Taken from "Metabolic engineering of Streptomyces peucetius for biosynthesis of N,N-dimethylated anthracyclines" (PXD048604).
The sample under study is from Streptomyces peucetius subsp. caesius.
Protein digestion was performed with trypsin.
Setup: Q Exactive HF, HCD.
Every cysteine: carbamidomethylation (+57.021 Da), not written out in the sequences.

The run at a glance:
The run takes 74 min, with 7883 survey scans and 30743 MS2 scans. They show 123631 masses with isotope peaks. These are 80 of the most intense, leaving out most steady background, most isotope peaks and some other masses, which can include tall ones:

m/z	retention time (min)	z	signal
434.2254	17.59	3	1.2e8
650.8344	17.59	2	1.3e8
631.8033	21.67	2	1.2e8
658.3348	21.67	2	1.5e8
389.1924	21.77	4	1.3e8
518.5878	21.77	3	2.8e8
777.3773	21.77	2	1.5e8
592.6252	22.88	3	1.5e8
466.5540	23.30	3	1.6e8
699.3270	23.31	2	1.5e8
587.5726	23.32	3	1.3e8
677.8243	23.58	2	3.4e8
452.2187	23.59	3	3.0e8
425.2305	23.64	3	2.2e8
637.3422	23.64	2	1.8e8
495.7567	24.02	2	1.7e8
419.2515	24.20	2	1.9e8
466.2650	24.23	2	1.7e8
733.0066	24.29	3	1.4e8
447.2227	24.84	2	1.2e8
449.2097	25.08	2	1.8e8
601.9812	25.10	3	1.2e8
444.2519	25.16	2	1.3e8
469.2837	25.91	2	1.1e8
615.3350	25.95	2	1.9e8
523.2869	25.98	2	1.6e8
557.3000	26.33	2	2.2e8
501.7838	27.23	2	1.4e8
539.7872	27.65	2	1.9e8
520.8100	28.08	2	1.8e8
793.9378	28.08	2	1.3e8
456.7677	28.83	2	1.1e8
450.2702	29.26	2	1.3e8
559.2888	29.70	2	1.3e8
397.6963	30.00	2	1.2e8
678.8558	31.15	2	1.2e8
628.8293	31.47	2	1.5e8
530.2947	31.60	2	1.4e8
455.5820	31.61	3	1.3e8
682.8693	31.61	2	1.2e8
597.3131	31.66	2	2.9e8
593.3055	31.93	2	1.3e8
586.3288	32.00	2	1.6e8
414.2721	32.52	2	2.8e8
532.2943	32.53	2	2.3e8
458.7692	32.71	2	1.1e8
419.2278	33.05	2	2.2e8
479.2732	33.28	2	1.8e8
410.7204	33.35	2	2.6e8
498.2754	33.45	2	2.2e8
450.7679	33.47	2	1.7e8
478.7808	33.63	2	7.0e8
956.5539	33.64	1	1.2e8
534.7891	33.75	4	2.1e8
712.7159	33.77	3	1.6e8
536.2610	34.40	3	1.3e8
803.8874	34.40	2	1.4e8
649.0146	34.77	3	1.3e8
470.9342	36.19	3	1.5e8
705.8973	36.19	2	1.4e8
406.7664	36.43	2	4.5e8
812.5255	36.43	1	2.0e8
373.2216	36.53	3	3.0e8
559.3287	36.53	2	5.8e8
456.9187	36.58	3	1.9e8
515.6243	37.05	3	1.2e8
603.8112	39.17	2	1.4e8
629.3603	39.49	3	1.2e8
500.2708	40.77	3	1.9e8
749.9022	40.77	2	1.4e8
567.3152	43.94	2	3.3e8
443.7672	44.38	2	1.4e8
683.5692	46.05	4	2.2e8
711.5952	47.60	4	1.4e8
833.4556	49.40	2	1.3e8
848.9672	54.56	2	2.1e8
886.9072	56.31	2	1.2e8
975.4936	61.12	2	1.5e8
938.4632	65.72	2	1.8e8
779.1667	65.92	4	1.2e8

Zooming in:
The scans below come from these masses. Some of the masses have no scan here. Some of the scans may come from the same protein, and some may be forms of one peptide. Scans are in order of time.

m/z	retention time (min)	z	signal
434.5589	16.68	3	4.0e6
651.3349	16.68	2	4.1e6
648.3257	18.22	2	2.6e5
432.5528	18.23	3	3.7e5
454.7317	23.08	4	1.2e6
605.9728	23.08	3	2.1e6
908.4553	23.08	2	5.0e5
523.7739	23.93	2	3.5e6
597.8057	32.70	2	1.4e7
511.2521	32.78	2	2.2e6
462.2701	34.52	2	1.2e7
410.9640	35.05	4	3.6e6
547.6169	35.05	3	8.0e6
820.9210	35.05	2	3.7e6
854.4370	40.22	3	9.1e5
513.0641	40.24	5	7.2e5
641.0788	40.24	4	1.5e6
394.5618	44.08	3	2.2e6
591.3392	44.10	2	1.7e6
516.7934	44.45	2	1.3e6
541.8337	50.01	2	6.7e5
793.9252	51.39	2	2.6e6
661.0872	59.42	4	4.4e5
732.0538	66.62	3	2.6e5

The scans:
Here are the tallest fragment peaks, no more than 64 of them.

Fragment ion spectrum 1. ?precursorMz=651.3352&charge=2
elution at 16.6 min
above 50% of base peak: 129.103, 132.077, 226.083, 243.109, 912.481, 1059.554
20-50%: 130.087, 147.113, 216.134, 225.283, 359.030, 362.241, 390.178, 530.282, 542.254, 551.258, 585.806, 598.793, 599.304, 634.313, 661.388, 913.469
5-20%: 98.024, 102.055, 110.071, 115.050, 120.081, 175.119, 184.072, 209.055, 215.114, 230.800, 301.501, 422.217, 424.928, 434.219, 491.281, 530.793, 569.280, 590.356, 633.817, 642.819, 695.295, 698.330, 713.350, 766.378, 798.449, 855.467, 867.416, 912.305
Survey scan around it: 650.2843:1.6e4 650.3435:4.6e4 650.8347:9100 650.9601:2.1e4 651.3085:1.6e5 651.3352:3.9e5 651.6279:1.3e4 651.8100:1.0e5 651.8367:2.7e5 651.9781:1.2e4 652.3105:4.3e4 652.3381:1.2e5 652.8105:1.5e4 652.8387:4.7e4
Assignment: NQFGGHAVESKK
Conf.: 99%
Next best: none found
From: Decarboxylating 6-phosphogluconate dehydrogenase (gnd, A0ABY6I8G8)
Fragment assignments:
- 243.109: b2
- 129.103: y1-H2O
- 226.083: b2-NH3
- 912.481: y9
- 1059.554: y10
- 147.113: y1
- 362.241: y3
- 390.178: b3
- 130.087: y1-NH3
- 216.134: int. SK
- 585.806: y11-NH3++
- 661.388: y6
- 530.282: y10++
- 642.819: precursor-NH3++
- 115.050: int. GG
- 569.280: b11-H2O++
- 590.356: y5
- 491.281: y4
- 110.071: H immonium
- 855.467: y8
- 120.081: F immonium
- 695.295: b7-NH3
- 798.449: y7
- 102.055: E immonium
- 215.114: a2

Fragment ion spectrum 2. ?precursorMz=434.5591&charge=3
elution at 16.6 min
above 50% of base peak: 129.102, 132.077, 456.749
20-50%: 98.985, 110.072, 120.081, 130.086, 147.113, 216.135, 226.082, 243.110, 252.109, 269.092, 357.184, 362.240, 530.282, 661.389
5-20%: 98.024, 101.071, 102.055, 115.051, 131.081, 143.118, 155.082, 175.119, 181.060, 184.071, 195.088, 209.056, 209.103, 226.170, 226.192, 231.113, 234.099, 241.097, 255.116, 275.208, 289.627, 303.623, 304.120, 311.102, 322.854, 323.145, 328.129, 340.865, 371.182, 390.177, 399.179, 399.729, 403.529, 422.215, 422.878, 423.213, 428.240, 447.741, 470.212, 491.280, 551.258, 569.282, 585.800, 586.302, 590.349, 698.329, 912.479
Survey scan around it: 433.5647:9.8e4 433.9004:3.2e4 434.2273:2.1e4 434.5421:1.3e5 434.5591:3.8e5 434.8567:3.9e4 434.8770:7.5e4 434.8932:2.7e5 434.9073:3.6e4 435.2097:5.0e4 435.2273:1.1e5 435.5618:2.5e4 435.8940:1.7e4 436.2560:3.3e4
Same neutral mass as scan 1, in a different charge state and at about the same time. Shared peaks include that scan's b3, y1, y3, y4, y5, y6, y9 and y10++.
Assignment: NQFGGHAVESKK
Conf.: 99%
Next best: none found
From: Decarboxylating 6-phosphogluconate dehydrogenase (gnd, A0ABY6I8G8)
Fragment assignments:
- 129.102: y1-H2O
- 456.749: y9++
- 147.113: y1
- 120.081: F immonium
- 110.072: H immonium
- 530.282: y10++
- 130.086: y1-NH3
- 661.389: y6
- 226.082: b2-NH3
- 362.240: y3
- 252.109: int. GGH
- 216.135: int. SK
- 243.110: b2
- 590.349: y5
- 491.280: y4
- 399.729: y7++
- 115.051: int. GG
- 323.145: int. GGHA
- 447.741: y9-H2O++
- 586.302: y11-NH3++ 13C
- 585.800: y11-NH3++
- 428.240: y8++
- 569.282: b11-H2O++
- 209.103: int. HA
- 390.177: b3
- 195.088: int. GH
- 102.055: E immonium
- 101.071: Q immonium
- 275.208: y2
- 399.179: int. FGGH
- 912.479: y9

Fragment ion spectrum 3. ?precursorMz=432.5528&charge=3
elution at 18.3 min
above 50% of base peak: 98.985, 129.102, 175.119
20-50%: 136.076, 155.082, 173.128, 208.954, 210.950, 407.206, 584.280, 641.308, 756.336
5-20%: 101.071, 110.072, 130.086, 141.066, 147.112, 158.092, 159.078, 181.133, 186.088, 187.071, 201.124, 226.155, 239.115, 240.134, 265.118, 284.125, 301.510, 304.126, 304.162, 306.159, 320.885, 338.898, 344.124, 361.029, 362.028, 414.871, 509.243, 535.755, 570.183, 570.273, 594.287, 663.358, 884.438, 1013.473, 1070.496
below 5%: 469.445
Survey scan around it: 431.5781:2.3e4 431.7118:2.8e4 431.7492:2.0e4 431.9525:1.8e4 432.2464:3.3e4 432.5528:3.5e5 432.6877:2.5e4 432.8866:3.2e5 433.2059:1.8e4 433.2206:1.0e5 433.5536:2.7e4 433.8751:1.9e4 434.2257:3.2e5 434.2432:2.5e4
Assignment: KPGEKDAYTMR
Conf.: 99%
Next best: none found
From: Aminodeoxyfutalosine synthase (mqnE, A0ABY6I9M1)
Fragment assignments:
- 175.119: y1
- 584.280: y10++
- 407.206: y3
- 641.308: y5
- 756.336: y6
- 136.076: Y immonium
- 570.273: y4
- 284.125: int. PGE
- 884.438: y7
- 158.092: y1-NH3
- 306.159: y2
- 1070.496: y9
- 226.155: b2
- 1013.473: y8
- 535.755: y9++

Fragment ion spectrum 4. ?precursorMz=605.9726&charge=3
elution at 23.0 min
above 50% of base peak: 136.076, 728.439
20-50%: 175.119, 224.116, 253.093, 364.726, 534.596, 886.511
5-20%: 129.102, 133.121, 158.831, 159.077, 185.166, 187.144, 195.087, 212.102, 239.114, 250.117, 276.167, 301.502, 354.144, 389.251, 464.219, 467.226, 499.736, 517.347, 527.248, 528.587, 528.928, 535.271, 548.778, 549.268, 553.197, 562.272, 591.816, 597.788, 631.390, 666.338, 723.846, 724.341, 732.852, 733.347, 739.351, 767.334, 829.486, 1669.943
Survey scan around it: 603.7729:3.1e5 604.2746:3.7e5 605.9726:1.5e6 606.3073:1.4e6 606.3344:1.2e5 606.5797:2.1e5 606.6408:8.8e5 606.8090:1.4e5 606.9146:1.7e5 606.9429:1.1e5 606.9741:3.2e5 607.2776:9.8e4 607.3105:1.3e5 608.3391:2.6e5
Assignment: ITHDADNYGTPNKLTR
Conf.: 99%
Next best: none found
From: Aminodeoxyfutalosine synthase (mqnE, A0ABY6I9M1)
Fragment assignments:
- 728.439: y6
- 136.076: Y immonium
- 175.119: y1
- 886.511: y8
- 534.596: y14+++
- 364.726: y6++
- 253.093: int. HD
- 631.390: y5
- 389.251: y3
- 239.114: int. TH
- 724.341: y13-NH3++
- 733.347: y13++ 13C
- 732.852: y13++
- 212.102: int. PN
- 829.486: y7
- 276.167: y2
- 767.334: b7
- 517.347: y4
- 467.226: b4
- 666.338: y12-H2O++
- 159.077: int. GT
- 723.846: y13-H2O++
- 187.144: a2
- 354.144: int. THD

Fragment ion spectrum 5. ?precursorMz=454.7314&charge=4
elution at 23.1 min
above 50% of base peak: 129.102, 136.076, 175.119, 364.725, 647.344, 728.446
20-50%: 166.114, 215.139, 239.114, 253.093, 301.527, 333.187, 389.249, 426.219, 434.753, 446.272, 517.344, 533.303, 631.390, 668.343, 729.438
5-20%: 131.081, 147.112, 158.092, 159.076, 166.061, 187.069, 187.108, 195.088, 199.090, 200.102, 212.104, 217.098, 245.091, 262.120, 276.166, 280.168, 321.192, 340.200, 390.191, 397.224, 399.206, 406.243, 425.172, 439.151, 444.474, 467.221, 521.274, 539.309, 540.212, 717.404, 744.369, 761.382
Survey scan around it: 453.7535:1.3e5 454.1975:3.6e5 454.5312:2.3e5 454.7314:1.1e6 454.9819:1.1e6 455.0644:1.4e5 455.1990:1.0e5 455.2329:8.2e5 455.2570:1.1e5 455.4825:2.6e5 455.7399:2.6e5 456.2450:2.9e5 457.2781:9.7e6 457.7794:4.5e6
Same neutral mass as scan 4, in a different charge state and at about the same time. Shared peaks include scan 4's b4, y1, y2, y3, y4, y5, y6 and y6++.
Assignment: ITHDADNYGTPNKLTR
Conf.: 99%
Next best: none found
From: Aminodeoxyfutalosine synthase (mqnE, A0ABY6I9M1)
Fragment assignments:
- 136.076: Y immonium
- 175.119: y1
- 364.725: y6++
- 728.446: y6
- 389.249: y3
- 239.114: int. TH
- 215.139: b2
- 517.344: y4
- 434.753: y8-H2O++
- 631.390: y5
- 253.093: int. HD
- 131.081: int. GT-CO
- 159.076: int. GT
- 467.221: b4
- 158.092: y1-NH3
- 276.166: y2
- 187.069: int. DA
- 340.200: int. PNK
- 406.243: y7-H2O++
- 212.104: int. PN

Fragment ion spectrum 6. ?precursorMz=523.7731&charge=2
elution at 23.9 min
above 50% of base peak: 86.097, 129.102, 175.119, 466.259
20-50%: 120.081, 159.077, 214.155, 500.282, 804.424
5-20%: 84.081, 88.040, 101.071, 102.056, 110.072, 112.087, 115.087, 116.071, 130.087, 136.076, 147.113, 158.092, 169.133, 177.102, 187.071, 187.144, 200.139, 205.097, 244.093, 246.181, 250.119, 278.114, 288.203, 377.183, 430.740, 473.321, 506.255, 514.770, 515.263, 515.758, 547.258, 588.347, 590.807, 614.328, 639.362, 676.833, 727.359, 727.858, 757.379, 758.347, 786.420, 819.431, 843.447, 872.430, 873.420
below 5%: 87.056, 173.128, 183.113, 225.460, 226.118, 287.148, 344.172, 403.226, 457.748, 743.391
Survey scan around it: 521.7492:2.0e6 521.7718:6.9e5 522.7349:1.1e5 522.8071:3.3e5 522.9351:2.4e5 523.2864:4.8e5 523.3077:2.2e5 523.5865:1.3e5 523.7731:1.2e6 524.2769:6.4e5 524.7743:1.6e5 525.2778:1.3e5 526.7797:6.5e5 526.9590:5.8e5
Assignment: DAGFRPVER
Conf.: 99%
Next best: none found
From: Aminodeoxyfutalosine synthase (mqnE, A0ABY6I9M1)
Fragment assignments:
- 466.259: y8++
- 175.119: y1
- 500.282: y4
- 120.081: F immonium
- 159.077: a2
- 187.071: b2
- 112.087: R-NH3 immonium
- 515.263: precursor-NH3++
- 872.430: b8
- 244.093: b3
- 843.447: y7-NH3
- 158.092: y1-NH3
- 639.362: y5-NH3
- 177.102: int. GF-CO
- 514.770: precursor-H2O++
- 547.258: b5
- 430.740: y7++
- 102.056: E immonium
- 786.420: y6-NH3
- 88.040: a1
- 205.097: int. GF
- 403.226: y3
- 457.748: y8-NH3++

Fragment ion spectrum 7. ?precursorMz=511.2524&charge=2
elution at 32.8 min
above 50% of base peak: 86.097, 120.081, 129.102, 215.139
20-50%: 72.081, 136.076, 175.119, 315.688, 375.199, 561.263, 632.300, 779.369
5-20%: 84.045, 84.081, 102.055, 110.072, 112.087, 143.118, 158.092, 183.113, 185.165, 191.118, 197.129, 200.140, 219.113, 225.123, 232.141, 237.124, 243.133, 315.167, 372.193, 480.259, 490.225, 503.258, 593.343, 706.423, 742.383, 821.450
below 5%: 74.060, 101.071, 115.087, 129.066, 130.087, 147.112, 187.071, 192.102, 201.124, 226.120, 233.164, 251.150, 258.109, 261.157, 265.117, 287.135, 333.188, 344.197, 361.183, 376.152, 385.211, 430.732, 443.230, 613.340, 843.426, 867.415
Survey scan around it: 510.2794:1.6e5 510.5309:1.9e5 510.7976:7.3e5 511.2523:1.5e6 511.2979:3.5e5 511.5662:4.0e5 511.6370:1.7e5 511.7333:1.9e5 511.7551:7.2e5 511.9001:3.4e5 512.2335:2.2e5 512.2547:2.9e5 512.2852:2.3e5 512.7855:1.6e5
Assignment: ELFAADAER
Conf.: 99%
Next best: none found
Fragment assignments:
- 120.081: F immonium
- 215.139: a2
- 86.097: L/I immonium
- 561.263: y5
- 632.300: y6
- 375.199: y3
- 175.119: y1
- 779.369: y7
- 490.225: y4
- 243.133: b2
- 372.193: b3-H2O
- 191.118: int. FA-CO
- 102.055: a1
- 84.045: E-H2O immonium
- 219.113: int. FA
- 225.123: b2-H2O
- 158.092: y1-NH3
- 112.087: R-NH3 immonium
- 187.071: int. AD
- 443.230: b4-H2O
- 287.135: y2-NH3
- 258.109: int. AAD
Probable second peptide in the scan: AKDLIFTGR (2+), giving b2 200.140, y2 232.141, b3 315.167, y3 333.188, y4 480.259, y5 593.343, y6 706.423, y7 821.450

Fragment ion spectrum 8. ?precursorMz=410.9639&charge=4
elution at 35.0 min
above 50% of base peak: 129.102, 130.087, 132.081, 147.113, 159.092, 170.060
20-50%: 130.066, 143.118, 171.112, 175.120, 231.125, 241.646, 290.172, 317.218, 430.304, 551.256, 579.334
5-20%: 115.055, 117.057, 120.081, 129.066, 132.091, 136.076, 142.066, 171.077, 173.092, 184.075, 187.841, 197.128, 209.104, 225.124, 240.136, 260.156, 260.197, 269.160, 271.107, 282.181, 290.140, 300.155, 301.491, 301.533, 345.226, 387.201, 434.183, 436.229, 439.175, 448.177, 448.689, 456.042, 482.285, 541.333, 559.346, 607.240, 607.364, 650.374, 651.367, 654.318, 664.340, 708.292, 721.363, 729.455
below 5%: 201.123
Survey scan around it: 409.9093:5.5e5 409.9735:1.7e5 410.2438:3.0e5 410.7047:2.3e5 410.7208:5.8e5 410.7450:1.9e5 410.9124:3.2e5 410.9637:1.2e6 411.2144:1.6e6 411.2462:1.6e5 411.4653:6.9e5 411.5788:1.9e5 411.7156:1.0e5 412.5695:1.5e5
Assignment: WTDDEKHAVELGLK
Conf.: 90%
Next best: none found
From: Decarboxylating 6-phosphogluconate dehydrogenase (gnd, A0ABY6I8G8)
Fragment assignments:
- 159.092: W immonium
- 129.102: y1-H2O
- 130.087: y1-NH3
- 147.113: y1
- 317.218: y3
- 430.304: y4
- 559.346: y5
- 541.333: y5-H2O
- 729.455: y7
- 300.155: int. AVE
- 260.197: y2

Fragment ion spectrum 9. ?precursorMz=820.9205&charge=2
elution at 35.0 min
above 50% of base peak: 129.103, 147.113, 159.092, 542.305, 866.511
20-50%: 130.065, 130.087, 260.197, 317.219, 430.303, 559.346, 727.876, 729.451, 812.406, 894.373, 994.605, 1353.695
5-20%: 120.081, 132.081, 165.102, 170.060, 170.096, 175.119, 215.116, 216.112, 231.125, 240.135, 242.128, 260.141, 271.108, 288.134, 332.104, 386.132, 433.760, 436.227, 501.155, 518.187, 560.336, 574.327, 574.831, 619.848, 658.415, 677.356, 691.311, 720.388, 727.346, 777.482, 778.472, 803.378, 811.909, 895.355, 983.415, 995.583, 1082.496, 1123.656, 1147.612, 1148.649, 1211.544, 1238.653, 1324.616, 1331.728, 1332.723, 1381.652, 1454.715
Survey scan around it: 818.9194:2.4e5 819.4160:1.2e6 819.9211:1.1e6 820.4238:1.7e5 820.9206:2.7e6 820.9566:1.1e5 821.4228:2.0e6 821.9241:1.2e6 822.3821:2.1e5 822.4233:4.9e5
Same neutral mass as scan 8, at another charge and at about the same time. Recurring here: scan 8's y1, y2, y3, y4, y5 and y7.
Assignment: WTDDEKHAVELGLK
Conf.: 99%
Next best: none found
From: Decarboxylating 6-phosphogluconate dehydrogenase (gnd, A0ABY6I8G8)
Fragment assignments:
- 866.511: y8
- 129.103: y1-H2O
- 159.092: W immonium
- 147.113: y1
- 430.303: y4
- 317.219: y3
- 729.451: y7
- 727.876: y13++
- 812.406: precursor-NH3++
- 130.087: y1-NH3
- 994.605: y9
- 559.346: y5
- 1353.695: y12
- 260.197: y2
- 894.373: b7-H2O
- 658.415: y6
- 811.909: precursor-H2O++
- 677.356: y12++
- 288.134: b2
- 1082.496: b9
- 619.848: y11++
- 260.141: a2
- 518.187: b4
- 1381.652: b12
- 1123.656: y10
- 1211.544: b10
- 983.415: b8
- 1324.616: b11
- 433.760: y8++
- 895.355: b7-NH3

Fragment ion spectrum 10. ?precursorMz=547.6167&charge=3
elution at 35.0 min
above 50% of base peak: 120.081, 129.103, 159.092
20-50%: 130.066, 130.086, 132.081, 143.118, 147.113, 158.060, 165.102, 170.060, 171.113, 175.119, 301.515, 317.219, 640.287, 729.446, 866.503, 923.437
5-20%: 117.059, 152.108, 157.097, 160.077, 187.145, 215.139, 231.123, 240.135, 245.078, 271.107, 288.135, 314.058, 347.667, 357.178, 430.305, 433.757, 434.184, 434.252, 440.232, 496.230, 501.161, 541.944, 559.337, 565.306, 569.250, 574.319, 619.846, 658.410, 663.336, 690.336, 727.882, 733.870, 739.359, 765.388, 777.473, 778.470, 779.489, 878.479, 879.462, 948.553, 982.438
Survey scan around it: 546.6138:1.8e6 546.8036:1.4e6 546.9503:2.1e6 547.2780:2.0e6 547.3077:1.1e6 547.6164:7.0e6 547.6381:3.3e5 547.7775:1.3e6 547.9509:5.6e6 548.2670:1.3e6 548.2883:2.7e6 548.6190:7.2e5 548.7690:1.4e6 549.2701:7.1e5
Same neutral mass as scan 8, in a different charge state and at about the same time. The peaks in common include scan 8's y1, y3, y4, y5 and y7.
Assignment: WTDDEKHAVELGLK
Conf.: 99%
Next best: none found
From: Decarboxylating 6-phosphogluconate dehydrogenase (gnd, A0ABY6I8G8)
Fragment assignments:
- 159.092: W immonium
- 129.103: y1-H2O
- 147.113: y1
- 130.086: y1-NH3
- 866.503: y8
- 729.446: y7
- 317.219: y3
- 658.410: y6
- 727.882: y13++
- 433.757: y8++
- 430.305: y4
- 559.337: y5
- 288.135: b2
- 541.944: precursor-NH3+++
- 739.359: b13-NH3++
- 619.846: y11++

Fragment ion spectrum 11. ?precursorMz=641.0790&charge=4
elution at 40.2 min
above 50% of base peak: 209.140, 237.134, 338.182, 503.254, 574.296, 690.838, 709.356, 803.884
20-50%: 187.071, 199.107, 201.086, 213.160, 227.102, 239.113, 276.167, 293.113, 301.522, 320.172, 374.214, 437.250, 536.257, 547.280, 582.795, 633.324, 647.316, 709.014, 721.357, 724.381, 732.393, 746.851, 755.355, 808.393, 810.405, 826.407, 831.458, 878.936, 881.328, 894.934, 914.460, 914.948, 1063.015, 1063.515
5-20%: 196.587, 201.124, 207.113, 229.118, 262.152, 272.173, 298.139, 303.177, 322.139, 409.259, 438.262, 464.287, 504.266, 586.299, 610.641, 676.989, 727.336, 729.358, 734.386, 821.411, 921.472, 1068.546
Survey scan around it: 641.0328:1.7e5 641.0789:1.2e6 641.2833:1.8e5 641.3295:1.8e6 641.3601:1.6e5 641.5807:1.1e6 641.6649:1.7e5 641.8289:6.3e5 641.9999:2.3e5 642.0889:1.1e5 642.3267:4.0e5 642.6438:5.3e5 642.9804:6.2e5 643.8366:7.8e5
Assignment: VTHVPAEAHGDERGALLSFAEAQR
Conf.: 99%
Next best: none found
Fragment assignments:
- 338.182: b3
- 574.296: y5
- 503.254: y4
- 878.936: y16++
- 810.405: y15++
- 808.393: y7
- 724.381: y13++
- 320.172: b3-H2O
- 755.355: b15-H2O++
- 1063.515: y20++ 13C
- 709.014: y20+++
- 721.357: y6
- 374.214: y3
- 914.460: y17++
- 437.250: b4
- 1063.015: y20++
- 298.139: int. PAE
- 201.124: b2
- 586.299: y16+++
- 734.386: b7
- 921.472: y8
- 303.177: y2
- 821.411: y23+++

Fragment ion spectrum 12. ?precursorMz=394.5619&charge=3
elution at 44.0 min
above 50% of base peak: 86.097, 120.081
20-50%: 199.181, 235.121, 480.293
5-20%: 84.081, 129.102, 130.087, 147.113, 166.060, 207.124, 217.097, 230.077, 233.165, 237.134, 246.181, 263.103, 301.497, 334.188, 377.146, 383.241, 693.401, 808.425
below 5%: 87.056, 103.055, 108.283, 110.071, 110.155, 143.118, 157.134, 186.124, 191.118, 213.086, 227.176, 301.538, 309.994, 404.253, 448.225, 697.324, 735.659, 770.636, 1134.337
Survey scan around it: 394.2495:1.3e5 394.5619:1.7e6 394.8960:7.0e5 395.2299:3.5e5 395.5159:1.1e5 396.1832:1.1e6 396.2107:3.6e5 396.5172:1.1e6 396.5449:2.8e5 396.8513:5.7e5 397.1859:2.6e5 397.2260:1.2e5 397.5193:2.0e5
Assignment: LLFDNVPHVK
Conf.: 99%
Next best: none found
From: Aminodeoxyfutalosine synthase (mqnE, A0ABY6I9M1)
Fragment assignments:
- 86.097: L/I immonium
- 120.081: F immonium
- 480.293: y4
- 199.181: a2
- 235.121: int. PH
- 808.425: y7
- 129.102: y1-H2O
- 334.188: int. VPH
- 263.103: int. FD
- 147.113: y1
- 84.081: K-NH3 immonium
- 377.146: int. FDN
- 693.401: y6
- 246.181: y2
- 383.241: y3
- 230.077: int. DN
- 207.124: int. PH-CO
- 237.134: int. HV
- 130.087: y1-NH3
- 87.056: N immonium
- 227.176: b2
- 110.071: H immonium

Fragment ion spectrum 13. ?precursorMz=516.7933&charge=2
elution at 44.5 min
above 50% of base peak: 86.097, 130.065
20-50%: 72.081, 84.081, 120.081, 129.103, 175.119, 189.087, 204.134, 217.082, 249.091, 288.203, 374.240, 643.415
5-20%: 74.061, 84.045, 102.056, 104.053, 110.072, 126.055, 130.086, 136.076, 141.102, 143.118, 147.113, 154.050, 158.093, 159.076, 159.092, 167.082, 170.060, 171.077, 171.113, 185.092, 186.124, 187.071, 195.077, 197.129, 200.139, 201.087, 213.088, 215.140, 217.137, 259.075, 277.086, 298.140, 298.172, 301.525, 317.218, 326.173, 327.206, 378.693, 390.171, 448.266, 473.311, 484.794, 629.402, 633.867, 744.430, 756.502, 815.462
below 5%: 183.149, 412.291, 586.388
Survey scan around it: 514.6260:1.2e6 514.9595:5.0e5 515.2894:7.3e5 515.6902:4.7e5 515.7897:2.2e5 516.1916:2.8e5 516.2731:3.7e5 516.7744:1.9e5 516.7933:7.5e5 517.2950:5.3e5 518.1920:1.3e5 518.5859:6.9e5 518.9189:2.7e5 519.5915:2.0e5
Assignment: M[Oxidation]ELGLVGLGK
Conf.: 99%
Next best: none found
From: Decarboxylating 6-phosphogluconate dehydrogenase (gnd, A0ABY6I8G8)
Fragment assignments:
- 86.097: L/I immonium
- 72.081: V immonium
- 129.103: y1-H2O
- 643.415: y7
- 374.240: y4
- 204.134: y2
- 84.081: K-NH3 immonium
- 249.091: a2
- 277.086: b2
- 473.311: y5
- 147.113: y1
- 326.173: b3-CH4SO
- 756.502: y8
- 104.053: M immonium
- 102.056: E immonium
- 84.045: E-H2O immonium
- 259.075: b2-H2O
- 390.171: b3
- 484.794: precursor-CH4SO++
- 186.124: y2-H2O
- 130.086: y1-NH3
- 317.218: y3
- 213.088: b2-CH4SO
- 586.388: y6

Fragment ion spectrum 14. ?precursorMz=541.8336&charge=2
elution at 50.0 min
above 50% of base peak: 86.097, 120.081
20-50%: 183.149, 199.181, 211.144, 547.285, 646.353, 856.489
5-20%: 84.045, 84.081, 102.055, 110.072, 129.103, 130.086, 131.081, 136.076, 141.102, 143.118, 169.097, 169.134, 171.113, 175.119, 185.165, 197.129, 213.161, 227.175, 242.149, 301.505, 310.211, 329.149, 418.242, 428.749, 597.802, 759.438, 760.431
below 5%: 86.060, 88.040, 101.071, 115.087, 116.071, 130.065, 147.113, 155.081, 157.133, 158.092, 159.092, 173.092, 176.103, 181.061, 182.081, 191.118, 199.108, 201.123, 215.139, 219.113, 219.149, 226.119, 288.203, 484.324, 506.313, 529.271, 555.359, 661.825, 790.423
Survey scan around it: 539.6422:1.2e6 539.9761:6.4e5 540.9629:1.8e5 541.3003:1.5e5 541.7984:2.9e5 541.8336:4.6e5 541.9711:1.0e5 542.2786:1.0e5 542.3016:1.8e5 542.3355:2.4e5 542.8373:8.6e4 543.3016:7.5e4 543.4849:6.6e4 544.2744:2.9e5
Assignment: LLPLVESVGR
Conf.: 99%
Next best: none found
From: Lrp/AsnC family transcriptional regulator (OGH68_04375, A0ABY6I1C4)
Fragment assignments:
- 86.097: L/I immonium
- 183.149: int. LP-CO
- 646.353: y6
- 211.144: int. LP
- 199.181: a2
- 547.285: y5
- 856.489: y8
- 175.119: y1
- 428.749: y8++
- 759.438: y7
- 185.165: int. LV-CO
- 213.161: int. LV
- 418.242: y4
- 84.045: E-H2O immonium
- 102.055: E immonium
- 310.211: int. PLV
- 227.175: b2
- 529.271: y5-H2O
- 158.092: y1-NH3

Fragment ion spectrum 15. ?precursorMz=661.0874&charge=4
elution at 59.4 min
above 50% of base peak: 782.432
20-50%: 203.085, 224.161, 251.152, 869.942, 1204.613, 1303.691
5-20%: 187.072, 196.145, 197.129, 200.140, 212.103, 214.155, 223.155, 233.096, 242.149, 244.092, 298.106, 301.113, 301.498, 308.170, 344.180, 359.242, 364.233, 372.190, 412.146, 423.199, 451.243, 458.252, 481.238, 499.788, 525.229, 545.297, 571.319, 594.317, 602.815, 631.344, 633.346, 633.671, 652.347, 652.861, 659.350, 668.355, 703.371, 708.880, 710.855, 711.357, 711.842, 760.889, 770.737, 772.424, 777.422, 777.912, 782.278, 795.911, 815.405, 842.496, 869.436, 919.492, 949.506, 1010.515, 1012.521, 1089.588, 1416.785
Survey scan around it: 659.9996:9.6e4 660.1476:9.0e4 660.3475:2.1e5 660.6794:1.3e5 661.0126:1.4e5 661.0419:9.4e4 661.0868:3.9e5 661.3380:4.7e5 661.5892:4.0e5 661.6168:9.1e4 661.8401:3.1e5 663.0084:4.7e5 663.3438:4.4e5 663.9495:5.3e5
Assignment: AMEGENLTELHIVN[Deamidated]GLHPNLPWR
Conf.: 90%
Next best: none found
From: Aminodeoxyfutalosine synthase (mqnE, A0ABY6I9M1)
Fragment assignments:
- 782.432: y6
- 203.085: b2
- 1303.691: y11
- 1204.613: y10
- 458.252: y3
- 1089.588: y9
- 602.815: y10++
- 545.297: y9++
- 777.422: y13++
- 308.170: int. GLH
- 652.347: y11++
- 770.737: y20+++
- 919.492: y7
- 364.233: int. LHI
- 481.238: int. TELH
- 668.355: y5-NH3
- 1416.785: y12
- 344.180: int. LTE
- 301.113: int. GEN
- 423.199: int. N[Deamidated]GLH

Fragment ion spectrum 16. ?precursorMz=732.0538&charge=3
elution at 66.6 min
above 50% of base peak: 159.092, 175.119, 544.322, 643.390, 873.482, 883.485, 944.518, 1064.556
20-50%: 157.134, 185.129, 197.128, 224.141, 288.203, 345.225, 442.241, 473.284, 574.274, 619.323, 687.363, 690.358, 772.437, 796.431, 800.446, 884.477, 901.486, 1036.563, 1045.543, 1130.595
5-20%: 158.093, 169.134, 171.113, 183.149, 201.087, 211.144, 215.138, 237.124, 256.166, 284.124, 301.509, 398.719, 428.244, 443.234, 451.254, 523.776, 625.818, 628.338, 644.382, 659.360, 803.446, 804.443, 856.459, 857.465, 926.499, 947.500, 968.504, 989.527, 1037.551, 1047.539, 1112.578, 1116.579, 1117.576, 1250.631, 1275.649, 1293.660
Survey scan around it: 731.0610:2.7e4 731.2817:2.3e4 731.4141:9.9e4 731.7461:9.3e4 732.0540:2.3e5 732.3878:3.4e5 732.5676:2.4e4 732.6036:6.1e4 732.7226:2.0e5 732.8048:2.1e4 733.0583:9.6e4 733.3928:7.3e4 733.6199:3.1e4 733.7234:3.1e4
Assignment: RAGASMILTYWATEVAQGLR
Conf.: 99%
Next best: none found
Fragment assignments:
- 159.092: W immonium
- 873.482: y8
- 944.518: y9
- 1064.556: b10
- 175.119: y1
- 643.390: y6
- 544.322: y5
- 883.485: b9-H2O
- 687.363: b7
- 772.437: y7
- 574.274: b6
- 1130.595: y10
- 1036.563: a10
- 901.486: b9
- 345.225: y3
- 800.446: b8
- 473.284: y4
- 442.241: b9-H2O++
- 197.128: int. LT-H2O
- 884.477: b9-NH3
- 288.203: y2
- 926.499: y9-H2O
- 1293.660: y11
- 1047.539: b10-NH3
- 443.234: b5
- 428.244: y8-H2O++
- 523.776: b10-H2O++
- 1112.578: y10-H2O
- 215.138: int. LT
- 158.093: y1-NH3
- 625.818: b11++
- 857.465: y8-NH3 13C
- 856.459: y8-NH3
- 1250.631: b11
- 451.254: b9++
- 171.113: int. VA
- 1275.649: y11-H2O

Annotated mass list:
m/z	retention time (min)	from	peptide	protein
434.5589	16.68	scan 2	NQFGGHAVESKK	gnd
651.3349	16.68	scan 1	NQFGGHAVESKK	gnd
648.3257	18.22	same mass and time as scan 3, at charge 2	KPGEKDAYTMR	mqnE
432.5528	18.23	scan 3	KPGEKDAYTMR	mqnE
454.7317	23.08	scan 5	ITHDADNYGTPNKLTR	mqnE
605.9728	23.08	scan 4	ITHDADNYGTPNKLTR	mqnE
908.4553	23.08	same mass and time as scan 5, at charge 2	ITHDADNYGTPNKLTR	mqnE
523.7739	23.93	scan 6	DAGFRPVER	mqnE
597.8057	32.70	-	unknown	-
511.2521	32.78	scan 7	ELFAADAER	-
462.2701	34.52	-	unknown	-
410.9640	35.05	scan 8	WTDDEKHAVELGLK	gnd
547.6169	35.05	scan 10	WTDDEKHAVELGLK	gnd
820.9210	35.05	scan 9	WTDDEKHAVELGLK	gnd
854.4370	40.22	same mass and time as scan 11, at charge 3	VTHVPAEAHGDERGALLSFAEAQR	-
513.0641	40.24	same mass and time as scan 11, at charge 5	VTHVPAEAHGDERGALLSFAEAQR	-
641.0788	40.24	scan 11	VTHVPAEAHGDERGALLSFAEAQR	-
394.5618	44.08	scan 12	LLFDNVPHVK	mqnE
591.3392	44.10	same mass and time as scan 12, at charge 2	LLFDNVPHVK	mqnE
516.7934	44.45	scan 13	M[Oxidation]ELGLVGLGK	gnd
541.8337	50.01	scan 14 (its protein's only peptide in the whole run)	LLPLVESVGR	Lrp/AsnC family transcriptional regulator (A0ABY6I1C4) (rests on one peptide)
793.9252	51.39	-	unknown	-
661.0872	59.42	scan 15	AMEGENLTELHIVN[Deamidated]GLHPNLPWR	mqnE
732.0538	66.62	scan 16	RAGASMILTYWATEVAQGLR	-

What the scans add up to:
- Scans 1, 2, 8, 9, 10 and 13: 3 peptides of Decarboxylating 6-phosphogluconate dehydrogenase (gnd, A0ABY6I8G8). These scans cover residues 1-10, 89-102 and 281-292 of its 292 residues.
- Scans 3, 4, 5, 6, 12 and 15: 5 peptides of Aminodeoxyfutalosine synthase (mqnE, A0ABY6I9M1). These scans cover residues 78-88, 98-120, 289-298, 329-344 and 353-361 of its 387 residues.